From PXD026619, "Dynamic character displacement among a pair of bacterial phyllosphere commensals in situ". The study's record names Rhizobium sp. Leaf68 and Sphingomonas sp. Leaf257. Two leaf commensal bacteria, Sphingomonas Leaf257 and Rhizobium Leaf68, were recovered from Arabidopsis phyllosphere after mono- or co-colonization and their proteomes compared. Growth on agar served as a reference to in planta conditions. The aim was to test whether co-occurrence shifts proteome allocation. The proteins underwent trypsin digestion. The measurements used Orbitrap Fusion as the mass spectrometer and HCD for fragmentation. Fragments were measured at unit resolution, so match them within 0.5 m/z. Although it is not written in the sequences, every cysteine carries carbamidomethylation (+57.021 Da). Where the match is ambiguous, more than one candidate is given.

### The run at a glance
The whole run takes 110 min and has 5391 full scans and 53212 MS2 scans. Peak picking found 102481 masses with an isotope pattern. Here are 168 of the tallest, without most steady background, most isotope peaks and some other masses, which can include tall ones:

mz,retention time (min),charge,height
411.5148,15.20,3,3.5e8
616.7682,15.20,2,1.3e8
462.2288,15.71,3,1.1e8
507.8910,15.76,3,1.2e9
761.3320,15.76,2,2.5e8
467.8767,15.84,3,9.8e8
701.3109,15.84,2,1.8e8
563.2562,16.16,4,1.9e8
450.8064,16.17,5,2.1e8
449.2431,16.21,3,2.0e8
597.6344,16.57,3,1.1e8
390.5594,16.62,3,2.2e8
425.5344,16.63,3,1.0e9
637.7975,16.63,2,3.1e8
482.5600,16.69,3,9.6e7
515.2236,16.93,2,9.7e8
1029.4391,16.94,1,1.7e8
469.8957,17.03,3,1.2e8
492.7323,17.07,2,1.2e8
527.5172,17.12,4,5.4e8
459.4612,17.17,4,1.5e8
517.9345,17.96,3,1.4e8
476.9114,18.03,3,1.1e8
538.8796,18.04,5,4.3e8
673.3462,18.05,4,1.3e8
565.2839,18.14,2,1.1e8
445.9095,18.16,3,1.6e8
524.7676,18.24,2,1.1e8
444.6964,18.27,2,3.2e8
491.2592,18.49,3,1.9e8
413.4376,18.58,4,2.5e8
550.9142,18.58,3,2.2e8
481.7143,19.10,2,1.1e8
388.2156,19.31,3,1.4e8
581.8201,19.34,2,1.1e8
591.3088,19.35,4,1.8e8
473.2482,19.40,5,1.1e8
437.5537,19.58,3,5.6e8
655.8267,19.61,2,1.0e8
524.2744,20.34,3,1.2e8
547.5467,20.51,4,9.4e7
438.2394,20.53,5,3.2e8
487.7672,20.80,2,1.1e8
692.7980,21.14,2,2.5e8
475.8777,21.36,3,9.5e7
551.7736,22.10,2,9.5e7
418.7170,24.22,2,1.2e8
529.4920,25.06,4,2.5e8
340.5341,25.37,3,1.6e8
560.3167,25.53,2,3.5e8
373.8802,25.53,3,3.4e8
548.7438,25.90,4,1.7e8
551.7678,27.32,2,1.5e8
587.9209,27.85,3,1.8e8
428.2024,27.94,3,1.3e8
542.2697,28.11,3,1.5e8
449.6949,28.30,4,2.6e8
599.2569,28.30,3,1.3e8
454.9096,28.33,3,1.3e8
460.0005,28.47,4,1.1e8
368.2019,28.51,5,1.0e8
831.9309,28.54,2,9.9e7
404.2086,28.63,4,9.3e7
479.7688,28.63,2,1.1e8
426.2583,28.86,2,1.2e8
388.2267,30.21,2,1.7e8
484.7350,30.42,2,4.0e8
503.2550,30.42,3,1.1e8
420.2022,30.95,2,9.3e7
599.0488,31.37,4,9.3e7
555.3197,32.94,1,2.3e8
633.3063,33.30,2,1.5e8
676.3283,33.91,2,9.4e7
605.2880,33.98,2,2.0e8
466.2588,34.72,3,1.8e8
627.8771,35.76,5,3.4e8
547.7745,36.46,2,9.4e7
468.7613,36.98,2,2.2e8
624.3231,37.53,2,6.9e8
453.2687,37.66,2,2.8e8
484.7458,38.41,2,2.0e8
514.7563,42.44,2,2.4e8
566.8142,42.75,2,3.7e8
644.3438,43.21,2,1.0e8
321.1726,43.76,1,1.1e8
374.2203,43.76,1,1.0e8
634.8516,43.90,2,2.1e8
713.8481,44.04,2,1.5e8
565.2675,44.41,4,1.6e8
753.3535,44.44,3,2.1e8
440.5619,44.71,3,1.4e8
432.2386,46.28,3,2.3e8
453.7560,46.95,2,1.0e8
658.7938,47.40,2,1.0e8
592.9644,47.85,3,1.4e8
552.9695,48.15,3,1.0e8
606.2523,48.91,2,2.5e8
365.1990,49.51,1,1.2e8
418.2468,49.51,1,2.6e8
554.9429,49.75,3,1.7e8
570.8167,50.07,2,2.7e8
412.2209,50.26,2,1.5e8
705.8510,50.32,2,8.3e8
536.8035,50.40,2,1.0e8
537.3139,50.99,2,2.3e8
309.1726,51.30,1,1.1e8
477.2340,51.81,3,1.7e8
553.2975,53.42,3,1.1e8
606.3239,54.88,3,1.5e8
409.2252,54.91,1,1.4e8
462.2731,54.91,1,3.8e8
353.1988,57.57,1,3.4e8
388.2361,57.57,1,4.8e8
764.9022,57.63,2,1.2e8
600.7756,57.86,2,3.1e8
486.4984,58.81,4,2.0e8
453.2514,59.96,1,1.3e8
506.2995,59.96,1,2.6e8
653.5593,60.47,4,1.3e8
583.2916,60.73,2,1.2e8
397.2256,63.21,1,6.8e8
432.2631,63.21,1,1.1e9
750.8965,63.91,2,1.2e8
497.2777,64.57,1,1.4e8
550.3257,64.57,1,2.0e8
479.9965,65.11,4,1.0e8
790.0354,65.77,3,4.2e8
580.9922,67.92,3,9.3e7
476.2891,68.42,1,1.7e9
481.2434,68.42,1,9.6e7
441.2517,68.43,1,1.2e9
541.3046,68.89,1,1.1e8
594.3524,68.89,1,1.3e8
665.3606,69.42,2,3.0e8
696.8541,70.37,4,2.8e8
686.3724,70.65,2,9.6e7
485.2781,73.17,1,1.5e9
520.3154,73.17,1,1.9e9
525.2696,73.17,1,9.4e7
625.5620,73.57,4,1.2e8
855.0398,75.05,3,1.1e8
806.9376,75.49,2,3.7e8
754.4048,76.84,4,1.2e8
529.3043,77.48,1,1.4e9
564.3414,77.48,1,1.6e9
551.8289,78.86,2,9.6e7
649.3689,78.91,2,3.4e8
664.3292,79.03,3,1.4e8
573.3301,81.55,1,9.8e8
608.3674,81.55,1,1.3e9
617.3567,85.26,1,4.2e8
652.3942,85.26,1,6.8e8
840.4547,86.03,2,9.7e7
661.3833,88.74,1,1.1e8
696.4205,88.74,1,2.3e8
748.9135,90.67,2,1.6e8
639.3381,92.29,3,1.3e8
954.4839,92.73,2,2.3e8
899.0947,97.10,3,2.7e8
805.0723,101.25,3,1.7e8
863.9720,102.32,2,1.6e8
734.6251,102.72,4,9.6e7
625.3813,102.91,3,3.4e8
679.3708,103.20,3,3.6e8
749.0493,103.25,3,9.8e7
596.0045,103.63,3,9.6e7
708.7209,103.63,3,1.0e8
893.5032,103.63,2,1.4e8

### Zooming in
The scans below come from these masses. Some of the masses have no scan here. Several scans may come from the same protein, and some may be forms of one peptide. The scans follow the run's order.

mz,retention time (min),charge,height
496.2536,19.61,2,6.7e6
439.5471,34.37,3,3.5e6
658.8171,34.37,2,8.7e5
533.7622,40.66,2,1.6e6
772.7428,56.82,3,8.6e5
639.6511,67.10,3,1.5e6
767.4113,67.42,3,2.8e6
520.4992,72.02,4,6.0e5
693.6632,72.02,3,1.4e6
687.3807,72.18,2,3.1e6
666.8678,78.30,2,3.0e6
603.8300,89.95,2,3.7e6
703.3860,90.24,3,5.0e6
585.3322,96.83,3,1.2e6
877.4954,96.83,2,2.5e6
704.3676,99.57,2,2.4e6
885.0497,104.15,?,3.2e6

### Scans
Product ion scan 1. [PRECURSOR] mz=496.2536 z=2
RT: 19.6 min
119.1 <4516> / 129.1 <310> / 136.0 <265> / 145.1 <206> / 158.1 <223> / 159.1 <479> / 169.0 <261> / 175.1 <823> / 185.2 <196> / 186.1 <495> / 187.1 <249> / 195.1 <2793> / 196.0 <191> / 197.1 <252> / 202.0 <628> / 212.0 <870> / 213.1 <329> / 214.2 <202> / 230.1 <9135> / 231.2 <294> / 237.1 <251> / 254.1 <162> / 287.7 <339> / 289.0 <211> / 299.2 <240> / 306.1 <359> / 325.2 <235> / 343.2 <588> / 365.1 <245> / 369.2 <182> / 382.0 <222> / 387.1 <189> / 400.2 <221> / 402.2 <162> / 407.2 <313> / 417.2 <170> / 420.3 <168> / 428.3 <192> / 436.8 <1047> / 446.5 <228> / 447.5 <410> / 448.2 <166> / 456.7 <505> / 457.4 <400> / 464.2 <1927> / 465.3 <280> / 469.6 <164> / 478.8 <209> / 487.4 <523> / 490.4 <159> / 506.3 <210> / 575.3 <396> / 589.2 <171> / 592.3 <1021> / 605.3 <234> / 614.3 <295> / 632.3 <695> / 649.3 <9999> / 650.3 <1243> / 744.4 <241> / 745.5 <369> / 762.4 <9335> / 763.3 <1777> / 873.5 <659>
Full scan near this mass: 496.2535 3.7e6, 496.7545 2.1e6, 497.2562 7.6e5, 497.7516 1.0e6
What it could be:
#1 TQIGQGTMR (near certain, 99%)
Fragment ions:
y6 649.3
y7 762.4
b2 230.1
y4 464.2
y7 iso1 763.3
y6 iso1 650.3
y8-H2O^2+ 436.8
y5 592.3
b2-H2O 212.0
y1 175.1
y6-NH3 632.3
y8-NH3 873.5
a2 202.0
b3 343.2
y5-NH3 575.3
y7-NH3 745.5
y2 306.1
y3 407.2
y4 iso1 465.3
y7-H2O 744.4
b3-H2O 325.2
y1-NH3 158.1
b4 400.2

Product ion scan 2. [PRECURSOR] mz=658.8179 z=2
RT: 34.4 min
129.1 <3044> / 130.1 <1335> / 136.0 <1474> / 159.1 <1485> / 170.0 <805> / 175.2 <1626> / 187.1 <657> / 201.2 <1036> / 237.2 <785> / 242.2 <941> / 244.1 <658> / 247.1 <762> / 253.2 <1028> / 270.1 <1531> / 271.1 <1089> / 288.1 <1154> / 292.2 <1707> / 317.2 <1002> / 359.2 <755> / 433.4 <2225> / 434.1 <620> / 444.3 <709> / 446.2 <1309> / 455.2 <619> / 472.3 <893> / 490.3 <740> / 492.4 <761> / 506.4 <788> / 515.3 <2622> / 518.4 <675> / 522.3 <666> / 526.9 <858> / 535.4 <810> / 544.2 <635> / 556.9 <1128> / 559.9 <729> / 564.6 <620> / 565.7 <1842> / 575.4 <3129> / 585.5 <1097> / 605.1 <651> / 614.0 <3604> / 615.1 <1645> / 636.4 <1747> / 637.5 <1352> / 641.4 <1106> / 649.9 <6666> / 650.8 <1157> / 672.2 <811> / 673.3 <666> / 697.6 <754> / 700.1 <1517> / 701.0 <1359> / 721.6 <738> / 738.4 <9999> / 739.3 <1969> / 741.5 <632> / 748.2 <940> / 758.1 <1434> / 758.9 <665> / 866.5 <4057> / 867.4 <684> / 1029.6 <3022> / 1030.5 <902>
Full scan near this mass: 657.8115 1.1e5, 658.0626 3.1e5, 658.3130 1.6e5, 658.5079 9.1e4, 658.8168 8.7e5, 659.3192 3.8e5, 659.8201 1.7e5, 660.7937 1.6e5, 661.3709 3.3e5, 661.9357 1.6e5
What it could be:
#1 WTYKYEEAAR (near certain, 99%)
Fragment ions:
y6 738.4
p-H2O^2+ 649.9
y7 866.5
y5 575.4
y8 1029.6
y8^2+ 515.3
y6 iso1 739.3
y9^2+ 565.7
y1 175.2
b2-H2O 270.1
imm(Y) 136.0
y4 446.2
b2 288.1
y3 317.2
y8 iso1 1030.5
y8-H2O^2+ 506.4
y7 iso1 867.4

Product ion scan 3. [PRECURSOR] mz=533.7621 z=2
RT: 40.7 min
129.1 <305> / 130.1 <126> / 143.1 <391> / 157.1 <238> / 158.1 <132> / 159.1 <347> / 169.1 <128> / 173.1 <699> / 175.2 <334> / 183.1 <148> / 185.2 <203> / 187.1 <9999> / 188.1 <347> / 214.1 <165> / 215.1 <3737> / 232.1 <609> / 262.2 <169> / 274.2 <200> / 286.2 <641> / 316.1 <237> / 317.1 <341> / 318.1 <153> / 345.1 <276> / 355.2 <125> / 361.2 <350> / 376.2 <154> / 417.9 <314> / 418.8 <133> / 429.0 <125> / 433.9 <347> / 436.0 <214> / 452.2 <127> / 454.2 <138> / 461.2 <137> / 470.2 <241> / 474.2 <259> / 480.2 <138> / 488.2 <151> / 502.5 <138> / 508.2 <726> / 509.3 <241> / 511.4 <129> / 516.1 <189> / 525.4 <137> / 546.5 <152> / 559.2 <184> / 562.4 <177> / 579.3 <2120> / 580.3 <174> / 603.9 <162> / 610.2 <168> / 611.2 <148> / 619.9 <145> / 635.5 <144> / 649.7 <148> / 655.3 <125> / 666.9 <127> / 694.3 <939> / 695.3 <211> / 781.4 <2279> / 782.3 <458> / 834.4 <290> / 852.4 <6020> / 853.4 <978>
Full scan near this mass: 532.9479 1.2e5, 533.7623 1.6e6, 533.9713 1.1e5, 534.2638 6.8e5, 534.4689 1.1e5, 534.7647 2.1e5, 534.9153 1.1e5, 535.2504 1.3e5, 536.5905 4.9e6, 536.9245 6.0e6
What it could be:
#1 TLASDAFEGR (near certain, 99%)
Fragment ions:
a2 187.1
y8 852.4
b2 215.1
y7 781.4
y5 579.3
y8 iso1 853.4
y6 694.3
y4 508.2
b3 286.2
y2 232.1
y7 iso1 782.3
y3 361.2
y1 175.2
y8-H2O 834.4
a4 345.1
y4 iso1 509.3
b5-H2O 470.2
y1-H2O 157.1
y6 iso1 695.3
y5 iso1 580.3

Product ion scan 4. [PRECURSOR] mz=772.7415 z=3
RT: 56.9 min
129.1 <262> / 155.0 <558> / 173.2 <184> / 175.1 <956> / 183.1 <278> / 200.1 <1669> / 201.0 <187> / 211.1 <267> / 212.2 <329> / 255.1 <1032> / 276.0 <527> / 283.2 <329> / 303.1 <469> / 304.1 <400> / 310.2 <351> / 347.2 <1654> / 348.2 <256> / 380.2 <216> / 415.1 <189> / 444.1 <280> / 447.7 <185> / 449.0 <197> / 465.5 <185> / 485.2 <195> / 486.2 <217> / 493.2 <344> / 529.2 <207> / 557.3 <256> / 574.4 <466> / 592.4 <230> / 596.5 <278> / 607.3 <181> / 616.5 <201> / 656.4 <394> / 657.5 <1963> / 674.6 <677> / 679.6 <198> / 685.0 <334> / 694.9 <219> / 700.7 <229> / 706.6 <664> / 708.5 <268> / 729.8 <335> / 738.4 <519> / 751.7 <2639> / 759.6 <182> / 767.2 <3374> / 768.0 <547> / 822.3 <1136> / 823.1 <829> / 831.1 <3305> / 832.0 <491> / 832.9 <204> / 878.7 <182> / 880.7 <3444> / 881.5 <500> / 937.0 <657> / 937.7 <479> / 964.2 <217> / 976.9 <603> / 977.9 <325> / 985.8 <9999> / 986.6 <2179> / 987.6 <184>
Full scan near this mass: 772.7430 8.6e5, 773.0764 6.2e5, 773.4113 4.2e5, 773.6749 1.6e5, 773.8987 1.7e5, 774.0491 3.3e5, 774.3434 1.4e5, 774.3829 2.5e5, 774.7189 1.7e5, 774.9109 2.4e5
What it could be:
#1 AGAM(+15.99)PLVQGQGVYVSTVRPVDR (near certain, 99%)
Fragment ions:
y18^2+ 985.8
y16^2+ 880.7
y15^2+ 831.1
y18^3+ 657.5
b3 200.1
b4 347.2
y15-H2O^2+ or y15-NH3^2+ 822.3
y1 175.1
y12^2+ 674.6
y17^2+ 937.0
b7 656.4
b5 444.1
b2 129.1
b6 557.3
y4 486.2

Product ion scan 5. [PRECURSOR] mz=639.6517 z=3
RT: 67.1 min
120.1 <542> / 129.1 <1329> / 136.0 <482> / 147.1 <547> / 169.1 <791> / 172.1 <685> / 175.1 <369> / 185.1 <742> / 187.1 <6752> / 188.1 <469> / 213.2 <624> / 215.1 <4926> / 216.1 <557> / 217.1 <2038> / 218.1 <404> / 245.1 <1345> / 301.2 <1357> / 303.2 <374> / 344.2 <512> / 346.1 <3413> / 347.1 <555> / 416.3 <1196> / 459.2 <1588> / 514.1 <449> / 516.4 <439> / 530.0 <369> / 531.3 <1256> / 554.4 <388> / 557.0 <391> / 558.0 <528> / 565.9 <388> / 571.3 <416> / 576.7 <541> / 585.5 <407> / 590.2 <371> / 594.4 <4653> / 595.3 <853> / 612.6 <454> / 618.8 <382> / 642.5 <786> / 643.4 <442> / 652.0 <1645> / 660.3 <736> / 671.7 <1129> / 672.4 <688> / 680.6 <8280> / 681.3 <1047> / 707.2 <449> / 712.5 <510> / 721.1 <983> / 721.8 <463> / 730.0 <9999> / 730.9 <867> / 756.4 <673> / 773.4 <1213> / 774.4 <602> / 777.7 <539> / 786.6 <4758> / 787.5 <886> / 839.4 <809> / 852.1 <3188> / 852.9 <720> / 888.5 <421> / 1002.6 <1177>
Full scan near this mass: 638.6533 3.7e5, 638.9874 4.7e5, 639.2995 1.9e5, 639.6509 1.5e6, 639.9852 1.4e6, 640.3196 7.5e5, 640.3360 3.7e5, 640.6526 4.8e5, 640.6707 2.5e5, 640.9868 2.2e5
What it could be:
#1 DVMLVGDGQNDLEDRLK (near certain, 99%)
Fragment ions:
y13^2+ 730.0
y12^2+ 680.6
a2 187.1
b2 215.1
y14^2+ 786.6
y10^2+ 594.4
b3 346.1
y15^2+ 852.1
y11^2+ 652.0
b4 459.2
y1-H2O 129.1
y4 531.3
y6 773.4
y3 416.3
y8 1002.6
y5 660.3
y6-NH3 756.4
y6 iso1 774.4
y1 147.1
y7 888.5
y9^2+ 565.9

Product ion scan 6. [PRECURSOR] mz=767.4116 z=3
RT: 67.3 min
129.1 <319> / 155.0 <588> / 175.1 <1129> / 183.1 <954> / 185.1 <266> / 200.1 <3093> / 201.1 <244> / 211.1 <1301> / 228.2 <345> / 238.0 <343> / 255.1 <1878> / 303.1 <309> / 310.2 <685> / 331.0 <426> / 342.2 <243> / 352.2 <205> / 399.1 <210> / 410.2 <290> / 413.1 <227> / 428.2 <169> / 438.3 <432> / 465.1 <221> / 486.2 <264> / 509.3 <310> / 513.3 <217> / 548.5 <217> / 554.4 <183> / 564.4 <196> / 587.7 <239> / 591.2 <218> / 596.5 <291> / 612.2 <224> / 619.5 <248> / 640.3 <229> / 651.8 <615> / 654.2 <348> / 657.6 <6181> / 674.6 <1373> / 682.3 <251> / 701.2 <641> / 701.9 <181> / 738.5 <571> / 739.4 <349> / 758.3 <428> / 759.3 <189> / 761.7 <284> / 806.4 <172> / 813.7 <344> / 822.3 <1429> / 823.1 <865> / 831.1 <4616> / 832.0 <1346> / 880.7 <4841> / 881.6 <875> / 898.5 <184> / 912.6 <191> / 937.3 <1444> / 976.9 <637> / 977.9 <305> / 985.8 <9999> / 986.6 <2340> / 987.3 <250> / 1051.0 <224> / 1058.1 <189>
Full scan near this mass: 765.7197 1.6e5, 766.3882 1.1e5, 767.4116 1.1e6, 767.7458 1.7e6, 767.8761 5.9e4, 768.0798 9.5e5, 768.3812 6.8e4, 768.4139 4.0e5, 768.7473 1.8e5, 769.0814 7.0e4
Against scan 4, the neutral mass is about 15.99 Da lighter. Shared peaks include scan 4's y1, y4, y12^2+, y15^2+, y16^2+, y17^2+, y18^2+ and y18^3+. Shifted by that mass: that scan's b4 to 331.0, b5 to 428.2, b7 to 640.3.
What it could be:
#1 AGAMPLVQGQGVYVSTVRPVDR (near certain, 99%)
Fragment ions:
y18^2+ 985.8
y18^3+ 657.6
y16^2+ 880.7
y15^2+ 831.1
b3 200.1
y17^2+ 937.3
y15-H2O^2+ or y15-NH3^2+ 822.3
y12^2+ 674.6
y1 175.1
y13^2+ 738.5
b4 331.0
b2 129.1
b5-H2O 410.2
y4 486.2
b7 640.3
y19^2+ 1051.0
b5 428.2

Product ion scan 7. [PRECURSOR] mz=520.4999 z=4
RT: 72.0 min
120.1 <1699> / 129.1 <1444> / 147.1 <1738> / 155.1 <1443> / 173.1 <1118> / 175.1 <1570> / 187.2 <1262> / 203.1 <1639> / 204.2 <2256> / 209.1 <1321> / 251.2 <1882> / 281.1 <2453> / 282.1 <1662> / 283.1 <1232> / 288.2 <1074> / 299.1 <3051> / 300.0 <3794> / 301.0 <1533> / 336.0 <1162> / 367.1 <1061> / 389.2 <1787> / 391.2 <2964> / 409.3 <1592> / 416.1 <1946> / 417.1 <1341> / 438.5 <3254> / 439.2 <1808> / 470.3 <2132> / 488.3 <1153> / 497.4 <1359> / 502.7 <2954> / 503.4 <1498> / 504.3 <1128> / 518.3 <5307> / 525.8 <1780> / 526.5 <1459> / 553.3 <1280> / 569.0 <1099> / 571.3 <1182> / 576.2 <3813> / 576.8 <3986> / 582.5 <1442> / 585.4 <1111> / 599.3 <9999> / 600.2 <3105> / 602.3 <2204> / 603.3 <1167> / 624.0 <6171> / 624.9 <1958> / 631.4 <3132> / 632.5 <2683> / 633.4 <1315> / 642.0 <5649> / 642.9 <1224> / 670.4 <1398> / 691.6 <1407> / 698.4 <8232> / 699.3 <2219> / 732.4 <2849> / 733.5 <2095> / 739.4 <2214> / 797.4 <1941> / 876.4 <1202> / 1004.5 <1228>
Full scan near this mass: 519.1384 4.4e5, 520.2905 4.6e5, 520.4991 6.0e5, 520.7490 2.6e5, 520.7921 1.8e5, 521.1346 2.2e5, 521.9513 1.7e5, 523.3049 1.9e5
What it could be:
#1 TRPDEVVMFGAHWDAYGK (near certain, 99%)
Fragment ions:
b5 599.3
b6 698.4
y11^2+ 642.0
y10^2+ 576.2
b5^2+ 300.0
b5 iso1 600.2
y9^2+ 502.7
y2 204.2
b6 iso1 699.3
y6 739.4
b11^2+ 602.3
b4 470.3
b7 797.4
y1 147.1
imm(F) 120.1
y1-H2O 129.1
y12^2+ 691.6
a6 670.4
y5 553.3
y2-NH3 187.2
y9 1004.5
y7 876.4

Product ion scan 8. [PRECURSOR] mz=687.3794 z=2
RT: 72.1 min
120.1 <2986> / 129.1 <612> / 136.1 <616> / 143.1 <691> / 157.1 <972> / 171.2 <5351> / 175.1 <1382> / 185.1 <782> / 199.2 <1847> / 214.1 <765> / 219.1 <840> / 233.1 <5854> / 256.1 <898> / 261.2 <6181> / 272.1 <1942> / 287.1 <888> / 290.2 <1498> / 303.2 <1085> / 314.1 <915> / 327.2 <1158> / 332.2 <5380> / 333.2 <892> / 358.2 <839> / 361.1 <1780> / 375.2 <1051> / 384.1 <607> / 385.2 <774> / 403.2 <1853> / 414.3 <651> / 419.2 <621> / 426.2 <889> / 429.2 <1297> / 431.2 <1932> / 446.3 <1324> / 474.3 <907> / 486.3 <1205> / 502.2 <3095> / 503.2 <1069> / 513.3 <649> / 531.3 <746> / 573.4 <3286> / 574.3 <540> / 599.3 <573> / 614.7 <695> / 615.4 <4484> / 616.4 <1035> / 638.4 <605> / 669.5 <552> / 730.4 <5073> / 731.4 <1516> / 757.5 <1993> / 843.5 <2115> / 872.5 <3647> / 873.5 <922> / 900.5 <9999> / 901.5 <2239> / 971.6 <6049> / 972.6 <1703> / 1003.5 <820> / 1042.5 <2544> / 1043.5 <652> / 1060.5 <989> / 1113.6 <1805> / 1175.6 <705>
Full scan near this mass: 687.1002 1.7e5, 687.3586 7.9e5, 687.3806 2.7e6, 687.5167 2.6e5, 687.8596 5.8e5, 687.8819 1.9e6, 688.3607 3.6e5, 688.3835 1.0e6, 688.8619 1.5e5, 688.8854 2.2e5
What it could be:
#1 LFAAAGLDLAQQR (likely, 70%)
#2 IFAAAGLDLAQQR (long shot, 25%)
Fragment ions (top candidate):
y8 900.5
b2 261.2
y9 971.6
a2 233.1
b3 332.2
y6 730.4
y5 615.4
b9 872.5
y4 502.2
imm(F) 120.1
y10 1042.5
y8 iso1 901.5
y7 843.5
y3 431.2
b4 403.2
y11 1113.6
y9 iso1 972.6
y6 iso1 731.4
y1 175.1
a5 446.3
y9^2+ 486.3
y2 303.2
y4 iso1 503.2
a4 375.2
y5 iso1 616.4
y1-H2O 157.1
b9 iso1 873.5
b3-H2O 314.1
b5 474.3
b4-H2O 385.2
b6 531.3
y10 iso1 1043.5
y3-NH3 414.3
b6-H2O 513.3

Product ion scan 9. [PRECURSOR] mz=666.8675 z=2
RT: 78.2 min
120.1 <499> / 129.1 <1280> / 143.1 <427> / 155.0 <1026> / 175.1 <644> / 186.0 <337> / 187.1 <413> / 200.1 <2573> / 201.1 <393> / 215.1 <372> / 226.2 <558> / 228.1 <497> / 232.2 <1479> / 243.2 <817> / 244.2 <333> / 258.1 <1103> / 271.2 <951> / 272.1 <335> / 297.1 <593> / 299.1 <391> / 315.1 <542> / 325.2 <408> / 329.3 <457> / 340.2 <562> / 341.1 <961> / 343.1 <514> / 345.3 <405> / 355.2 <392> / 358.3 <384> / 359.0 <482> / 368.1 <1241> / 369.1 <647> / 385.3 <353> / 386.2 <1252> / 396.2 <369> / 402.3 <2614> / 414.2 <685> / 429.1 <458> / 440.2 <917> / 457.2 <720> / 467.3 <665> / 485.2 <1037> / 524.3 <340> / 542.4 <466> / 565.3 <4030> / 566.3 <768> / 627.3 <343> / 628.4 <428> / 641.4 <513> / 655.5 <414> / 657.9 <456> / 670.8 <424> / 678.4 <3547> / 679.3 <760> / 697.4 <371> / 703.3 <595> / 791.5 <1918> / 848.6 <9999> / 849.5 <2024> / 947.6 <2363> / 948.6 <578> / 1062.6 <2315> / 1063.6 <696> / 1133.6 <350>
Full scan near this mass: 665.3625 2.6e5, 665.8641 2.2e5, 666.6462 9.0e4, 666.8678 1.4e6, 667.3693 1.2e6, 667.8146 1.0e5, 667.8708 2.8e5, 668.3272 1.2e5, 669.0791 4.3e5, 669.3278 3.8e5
What it could be:
#1 GAAADVGLLYGIGR (near certain, 99%)
Fragment ions:
y8 848.6
y5 565.3
y6 678.4
y4 402.3
b3 200.1
y9 947.6
y10 1062.6
y8 iso1 849.5
y7 791.5
y2 232.2
b2 129.1
b5 386.2
b5-H2O 368.1
b6 485.2
b4 271.2
a4 243.2
y5 iso1 566.3
y6 iso1 679.3
a6 457.2
y10 iso1 1063.6
b6-H2O 467.3
y1 175.1
y9 iso1 948.6
b7 542.4
p-H2O^2+ 657.9
b8 655.5
y3 345.3
y2-NH3 215.1
y7^2+ 396.2
y4-NH3 385.3
y11 1133.6
a8 627.3
b7-H2O 524.3

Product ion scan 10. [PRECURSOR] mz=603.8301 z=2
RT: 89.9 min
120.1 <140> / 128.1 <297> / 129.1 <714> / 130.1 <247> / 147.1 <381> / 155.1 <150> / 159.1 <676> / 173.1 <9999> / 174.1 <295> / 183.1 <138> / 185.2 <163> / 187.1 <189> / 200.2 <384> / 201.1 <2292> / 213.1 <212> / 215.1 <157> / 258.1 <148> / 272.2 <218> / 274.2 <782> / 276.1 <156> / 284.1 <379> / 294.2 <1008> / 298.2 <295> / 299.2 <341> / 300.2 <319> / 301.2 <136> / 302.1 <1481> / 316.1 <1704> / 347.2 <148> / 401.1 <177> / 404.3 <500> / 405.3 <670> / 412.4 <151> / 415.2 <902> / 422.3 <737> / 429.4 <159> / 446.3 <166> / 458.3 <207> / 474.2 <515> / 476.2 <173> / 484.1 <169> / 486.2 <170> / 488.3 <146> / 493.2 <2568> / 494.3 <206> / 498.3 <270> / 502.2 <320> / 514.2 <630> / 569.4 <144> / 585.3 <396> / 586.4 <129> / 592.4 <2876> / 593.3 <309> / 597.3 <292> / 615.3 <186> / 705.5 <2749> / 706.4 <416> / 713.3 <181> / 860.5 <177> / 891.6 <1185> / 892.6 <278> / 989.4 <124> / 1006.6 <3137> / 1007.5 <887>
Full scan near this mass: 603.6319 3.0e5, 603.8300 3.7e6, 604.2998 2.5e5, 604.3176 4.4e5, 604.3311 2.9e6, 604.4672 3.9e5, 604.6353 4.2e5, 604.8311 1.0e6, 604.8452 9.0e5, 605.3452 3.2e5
What it could be:
#1 TVDWLVAQFK (near certain, 99%)
Fragment ions:
a2 173.1
y8 1006.6
y5 592.4
y6 705.5
y4 493.2
b2 201.1
b3 316.1
y7 891.6
y2 294.2
y8 iso1 1007.5
y3 422.3
y1-H2O 129.1
imm(W) 159.1
y3-NH3 405.3
a4 474.2
y3-H2O 404.3
y6 iso1 706.4
y1 147.1
b4 502.2
y5 iso1 593.3
b3-H2O 298.2
b5-H2O 597.3
y7 iso1 892.6
y4 iso1 494.3
b5 615.3
imm(F) 120.1

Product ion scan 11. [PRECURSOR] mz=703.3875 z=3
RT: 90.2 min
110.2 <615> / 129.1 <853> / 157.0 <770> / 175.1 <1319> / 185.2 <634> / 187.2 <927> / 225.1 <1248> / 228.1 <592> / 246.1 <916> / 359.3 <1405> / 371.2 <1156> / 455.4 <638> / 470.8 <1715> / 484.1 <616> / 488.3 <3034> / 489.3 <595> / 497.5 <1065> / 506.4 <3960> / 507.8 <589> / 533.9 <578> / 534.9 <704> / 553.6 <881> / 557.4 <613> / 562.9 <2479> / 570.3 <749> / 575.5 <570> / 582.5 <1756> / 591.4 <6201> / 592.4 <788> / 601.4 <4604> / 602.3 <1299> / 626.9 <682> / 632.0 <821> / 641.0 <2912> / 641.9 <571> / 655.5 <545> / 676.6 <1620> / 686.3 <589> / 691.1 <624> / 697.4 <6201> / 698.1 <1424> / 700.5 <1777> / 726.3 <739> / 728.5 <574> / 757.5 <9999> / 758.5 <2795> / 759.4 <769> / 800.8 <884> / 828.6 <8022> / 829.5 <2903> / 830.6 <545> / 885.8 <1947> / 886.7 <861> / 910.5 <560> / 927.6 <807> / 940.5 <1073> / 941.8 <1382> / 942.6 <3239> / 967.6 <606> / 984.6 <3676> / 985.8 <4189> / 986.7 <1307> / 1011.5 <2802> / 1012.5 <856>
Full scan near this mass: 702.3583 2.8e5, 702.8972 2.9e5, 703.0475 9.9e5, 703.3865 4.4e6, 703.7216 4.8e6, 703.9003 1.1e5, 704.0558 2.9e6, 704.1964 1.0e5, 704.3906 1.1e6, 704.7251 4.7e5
What it could be:
#1 TIRPGANDDALGVAGVLELAR (near certain, 99%)
Fragment ions:
y7 757.5
y8 828.6
b12^2+ 591.4
p-H2O^3+ 697.4
y5 601.4
b10^2+ 506.4
y10 984.6
y4 488.3
b13^2+ 641.0
y8 iso1 829.5
b10 1011.5
y7 iso1 758.5
b11^2+ 562.9
y6 700.5
b12-H2O^2+ 582.5
b9^2+ 470.8
b14^2+ 676.6
y3 359.3
y1 175.1
y5 iso1 602.3
b3 371.2
b9 940.5
b10-H2O^2+ or a5 497.5
a2 187.2
y2 246.1
b10 iso1 1012.5
b13-H2O^2+ or y19^3+ 632.0
y9 927.6
y14-H2O^2+ 691.1
y4 iso1 489.3
y2-H2O 228.1
y9-NH3 910.5

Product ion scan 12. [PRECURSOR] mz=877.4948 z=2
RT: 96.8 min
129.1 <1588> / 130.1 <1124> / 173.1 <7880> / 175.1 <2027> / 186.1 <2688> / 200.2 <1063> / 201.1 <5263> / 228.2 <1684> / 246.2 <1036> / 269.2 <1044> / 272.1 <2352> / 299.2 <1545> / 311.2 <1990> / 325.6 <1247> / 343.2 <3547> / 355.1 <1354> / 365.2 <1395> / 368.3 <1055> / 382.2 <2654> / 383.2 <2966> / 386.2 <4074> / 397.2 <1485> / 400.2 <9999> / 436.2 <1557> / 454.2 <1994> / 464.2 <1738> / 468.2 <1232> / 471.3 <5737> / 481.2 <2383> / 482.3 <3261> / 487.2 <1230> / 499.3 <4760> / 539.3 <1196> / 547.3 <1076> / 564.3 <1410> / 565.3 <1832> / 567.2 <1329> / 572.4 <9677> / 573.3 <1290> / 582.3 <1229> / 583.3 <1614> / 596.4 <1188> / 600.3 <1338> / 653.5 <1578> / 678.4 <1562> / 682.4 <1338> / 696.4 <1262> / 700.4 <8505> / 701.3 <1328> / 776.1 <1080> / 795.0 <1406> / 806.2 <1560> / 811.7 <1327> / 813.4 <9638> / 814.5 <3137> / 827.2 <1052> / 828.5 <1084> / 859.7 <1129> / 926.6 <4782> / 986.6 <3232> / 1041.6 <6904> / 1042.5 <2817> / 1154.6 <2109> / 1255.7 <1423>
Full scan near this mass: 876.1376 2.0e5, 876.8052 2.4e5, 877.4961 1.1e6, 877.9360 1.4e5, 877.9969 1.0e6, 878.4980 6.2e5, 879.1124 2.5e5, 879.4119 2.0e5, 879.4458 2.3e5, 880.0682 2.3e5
What it could be:
#1 TVANLTLDILQTAGPAR (near certain, 99%)
Fragment ions:
y4 400.2
y6 572.4
y8 813.4
y7 700.4
a2 173.1
y10 1041.6
y5 471.3
b2 201.1
y9 926.6
b5 499.3
b4 386.2
y3 343.2
b5-NH3 482.3
y8 iso1 814.5
y4-NH3 383.2
y10 iso1 1042.5
y4-H2O 382.2
b5-H2O 481.2
b3 272.1
y11 1154.6
y1 175.1
y5-NH3 454.2
y2-H2O 228.2
b6-NH3 583.3
y12 1255.7
b6 600.3
y7-H2O 682.4
y7 iso1 701.3
y6 iso1 573.3
b7-NH3 696.4
b6-H2O 582.3
b8 828.5
b4-H2O 368.3
y16^2+ 827.2
y2 246.2

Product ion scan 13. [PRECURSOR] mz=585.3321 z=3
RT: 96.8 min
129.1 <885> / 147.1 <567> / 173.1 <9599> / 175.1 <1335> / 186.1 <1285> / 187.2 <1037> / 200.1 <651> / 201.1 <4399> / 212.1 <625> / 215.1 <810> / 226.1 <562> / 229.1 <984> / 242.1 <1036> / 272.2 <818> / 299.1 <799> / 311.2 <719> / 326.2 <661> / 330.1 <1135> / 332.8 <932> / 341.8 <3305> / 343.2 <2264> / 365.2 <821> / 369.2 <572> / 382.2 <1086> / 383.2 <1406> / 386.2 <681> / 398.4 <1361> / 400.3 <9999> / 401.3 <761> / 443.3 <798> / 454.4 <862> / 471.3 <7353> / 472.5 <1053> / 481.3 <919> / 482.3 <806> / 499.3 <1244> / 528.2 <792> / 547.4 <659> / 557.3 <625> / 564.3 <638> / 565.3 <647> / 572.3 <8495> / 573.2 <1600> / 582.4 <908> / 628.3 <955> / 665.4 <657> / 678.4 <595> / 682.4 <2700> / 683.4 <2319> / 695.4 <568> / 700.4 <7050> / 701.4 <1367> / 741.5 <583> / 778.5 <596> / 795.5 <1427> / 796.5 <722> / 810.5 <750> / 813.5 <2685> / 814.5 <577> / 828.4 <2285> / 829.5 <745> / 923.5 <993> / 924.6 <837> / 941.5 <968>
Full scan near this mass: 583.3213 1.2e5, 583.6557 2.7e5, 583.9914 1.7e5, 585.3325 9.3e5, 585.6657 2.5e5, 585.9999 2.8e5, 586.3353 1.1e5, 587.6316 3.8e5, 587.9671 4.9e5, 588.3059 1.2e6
The same neutral mass as scan 12, in a different charge state and at about the same time. The peaks in common include scan 12's b8, y1, y3, y4, y5, y6, y7 and y8.
What it could be:
#1 TVANLTLDILQTAGPAR (near certain, 99%)
Fragment ions:
y4 400.3
a2 173.1
y6 572.3
y5 471.3
y7 700.4
b2 201.1
y7-H2O 682.4
y8 813.5
b8 828.4
y3 343.2
y6 iso1 573.2
y4-NH3 383.2
y7 iso1 701.4
y8-H2O^2+ 398.4
y1 175.1
b5 499.3
y4-H2O 382.2
b9-H2O 923.5
y2-NH3 229.1
b9 941.5
y12^2+ 628.3
b5-H2O 481.3
b6-H2O 582.4
b3 272.2
y4 iso1 401.3
b8-H2O 810.5
b8 iso1 829.5
b4 386.2
y3-NH3 326.2
y8 iso1 814.5
b4-NH3 369.2
b7-H2O 695.4

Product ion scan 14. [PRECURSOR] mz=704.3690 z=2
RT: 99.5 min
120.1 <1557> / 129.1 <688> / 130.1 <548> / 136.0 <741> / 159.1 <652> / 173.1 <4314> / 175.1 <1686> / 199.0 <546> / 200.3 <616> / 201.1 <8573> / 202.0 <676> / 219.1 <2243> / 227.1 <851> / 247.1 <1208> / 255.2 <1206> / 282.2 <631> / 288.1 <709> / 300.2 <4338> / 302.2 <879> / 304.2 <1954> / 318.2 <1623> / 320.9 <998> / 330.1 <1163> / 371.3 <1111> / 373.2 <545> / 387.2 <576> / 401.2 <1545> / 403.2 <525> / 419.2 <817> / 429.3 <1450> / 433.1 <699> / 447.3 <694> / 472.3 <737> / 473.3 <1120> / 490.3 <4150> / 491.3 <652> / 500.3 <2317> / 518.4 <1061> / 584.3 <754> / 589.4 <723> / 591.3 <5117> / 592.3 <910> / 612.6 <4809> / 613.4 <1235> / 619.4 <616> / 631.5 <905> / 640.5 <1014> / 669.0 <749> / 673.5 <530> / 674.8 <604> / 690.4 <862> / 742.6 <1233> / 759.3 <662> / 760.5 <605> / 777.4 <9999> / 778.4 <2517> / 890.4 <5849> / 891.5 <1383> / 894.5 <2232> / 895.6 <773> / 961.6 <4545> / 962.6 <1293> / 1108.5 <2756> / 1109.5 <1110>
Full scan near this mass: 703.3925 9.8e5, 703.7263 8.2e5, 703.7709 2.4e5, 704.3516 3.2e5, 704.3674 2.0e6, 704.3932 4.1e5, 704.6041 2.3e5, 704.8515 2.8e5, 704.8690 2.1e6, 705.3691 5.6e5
What it could be:
#1 SLVFALWTGEER (near certain, 99%)
Fragment ions:
y6 777.4
b2 201.1
y7 890.4
y5 591.3
y8 961.6
b3 300.2
a2 173.1
y4 490.3
y9 1108.5
y6 iso1 778.4
b5-H2O 500.3
y2 304.2
y1 175.1
imm(F) 120.1
b4-H2O 429.3
y7 iso1 891.5
y8 iso1 962.6
y4-NH3 473.3
y9 iso1 1109.5
b5 518.4
y5 iso1 592.3
b6 631.5
a4 419.2
y3 433.1
b4 447.3
y6-H2O 759.3
y4 iso1 491.3
imm(W) 159.1
b3-H2O 282.2

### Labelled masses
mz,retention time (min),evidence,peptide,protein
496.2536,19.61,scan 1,TQIGQGTMR,a variant or close relative of M28 family metallopeptidase (A0ABU5LQY6)
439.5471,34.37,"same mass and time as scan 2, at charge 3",WTYKYEEAAR,M28 family metallopeptidase (A0ABU5LQY6)
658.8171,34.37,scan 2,WTYKYEEAAR,M28 family metallopeptidase (A0ABU5LQY6)
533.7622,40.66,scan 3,TLASDAFEGR,M28 family metallopeptidase (A0ABU5LQY6)
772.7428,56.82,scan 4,AGAM(+15.99)PLVQGQGVYVSTVRPVDR,a variant or close relative of M28 family metallopeptidase (A0ABU5LQY6)
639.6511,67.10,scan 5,DVMLVGDGQNDLEDRLK,M28 family metallopeptidase (A0ABU5LQY6)
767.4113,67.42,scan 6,AGAMPLVQGQGVYVSTVRPVDR,a variant or close relative of M28 family metallopeptidase (A0ABU5LQY6)
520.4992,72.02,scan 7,TRPDEVVMFGAHWDAYGK,M28 family metallopeptidase (A0ABU5LQY6)
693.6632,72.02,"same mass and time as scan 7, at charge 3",TRPDEVVMFGAHWDAYGK,M28 family metallopeptidase (A0ABU5LQY6)
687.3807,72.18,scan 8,LFAAAGLDLAQQR (I or L uncertain),M28 family metallopeptidase (A0ABU5LQY6)
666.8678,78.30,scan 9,GAAADVGLLYGIGR,M28 family metallopeptidase (A0ABU5LQY6)
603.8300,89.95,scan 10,TVDWLVAQFK,M28 family metallopeptidase (A0ABU5LQY6)
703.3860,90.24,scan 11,TIRPGANDDALGVAGVLELAR,M28 family metallopeptidase (A0ABU5LQY6)
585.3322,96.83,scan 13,TVANLTLDILQTAGPAR,M28 family metallopeptidase (A0ABU5LQY6)
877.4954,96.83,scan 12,TVANLTLDILQTAGPAR,M28 family metallopeptidase (A0ABU5LQY6)
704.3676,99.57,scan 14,SLVFALWTGEER,M28 family metallopeptidase (A0ABU5LQY6)
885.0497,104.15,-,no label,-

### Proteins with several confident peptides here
- Scans 1, 2, 3, 4, 5, 6, 7, 8, 9, 10, 11, 12, 13 and 14: 12 peptides of M28 family metallopeptidase (N4G62_09875, A0ABU5LQY6, Sphingomonas sanguinis) or of its close relatives.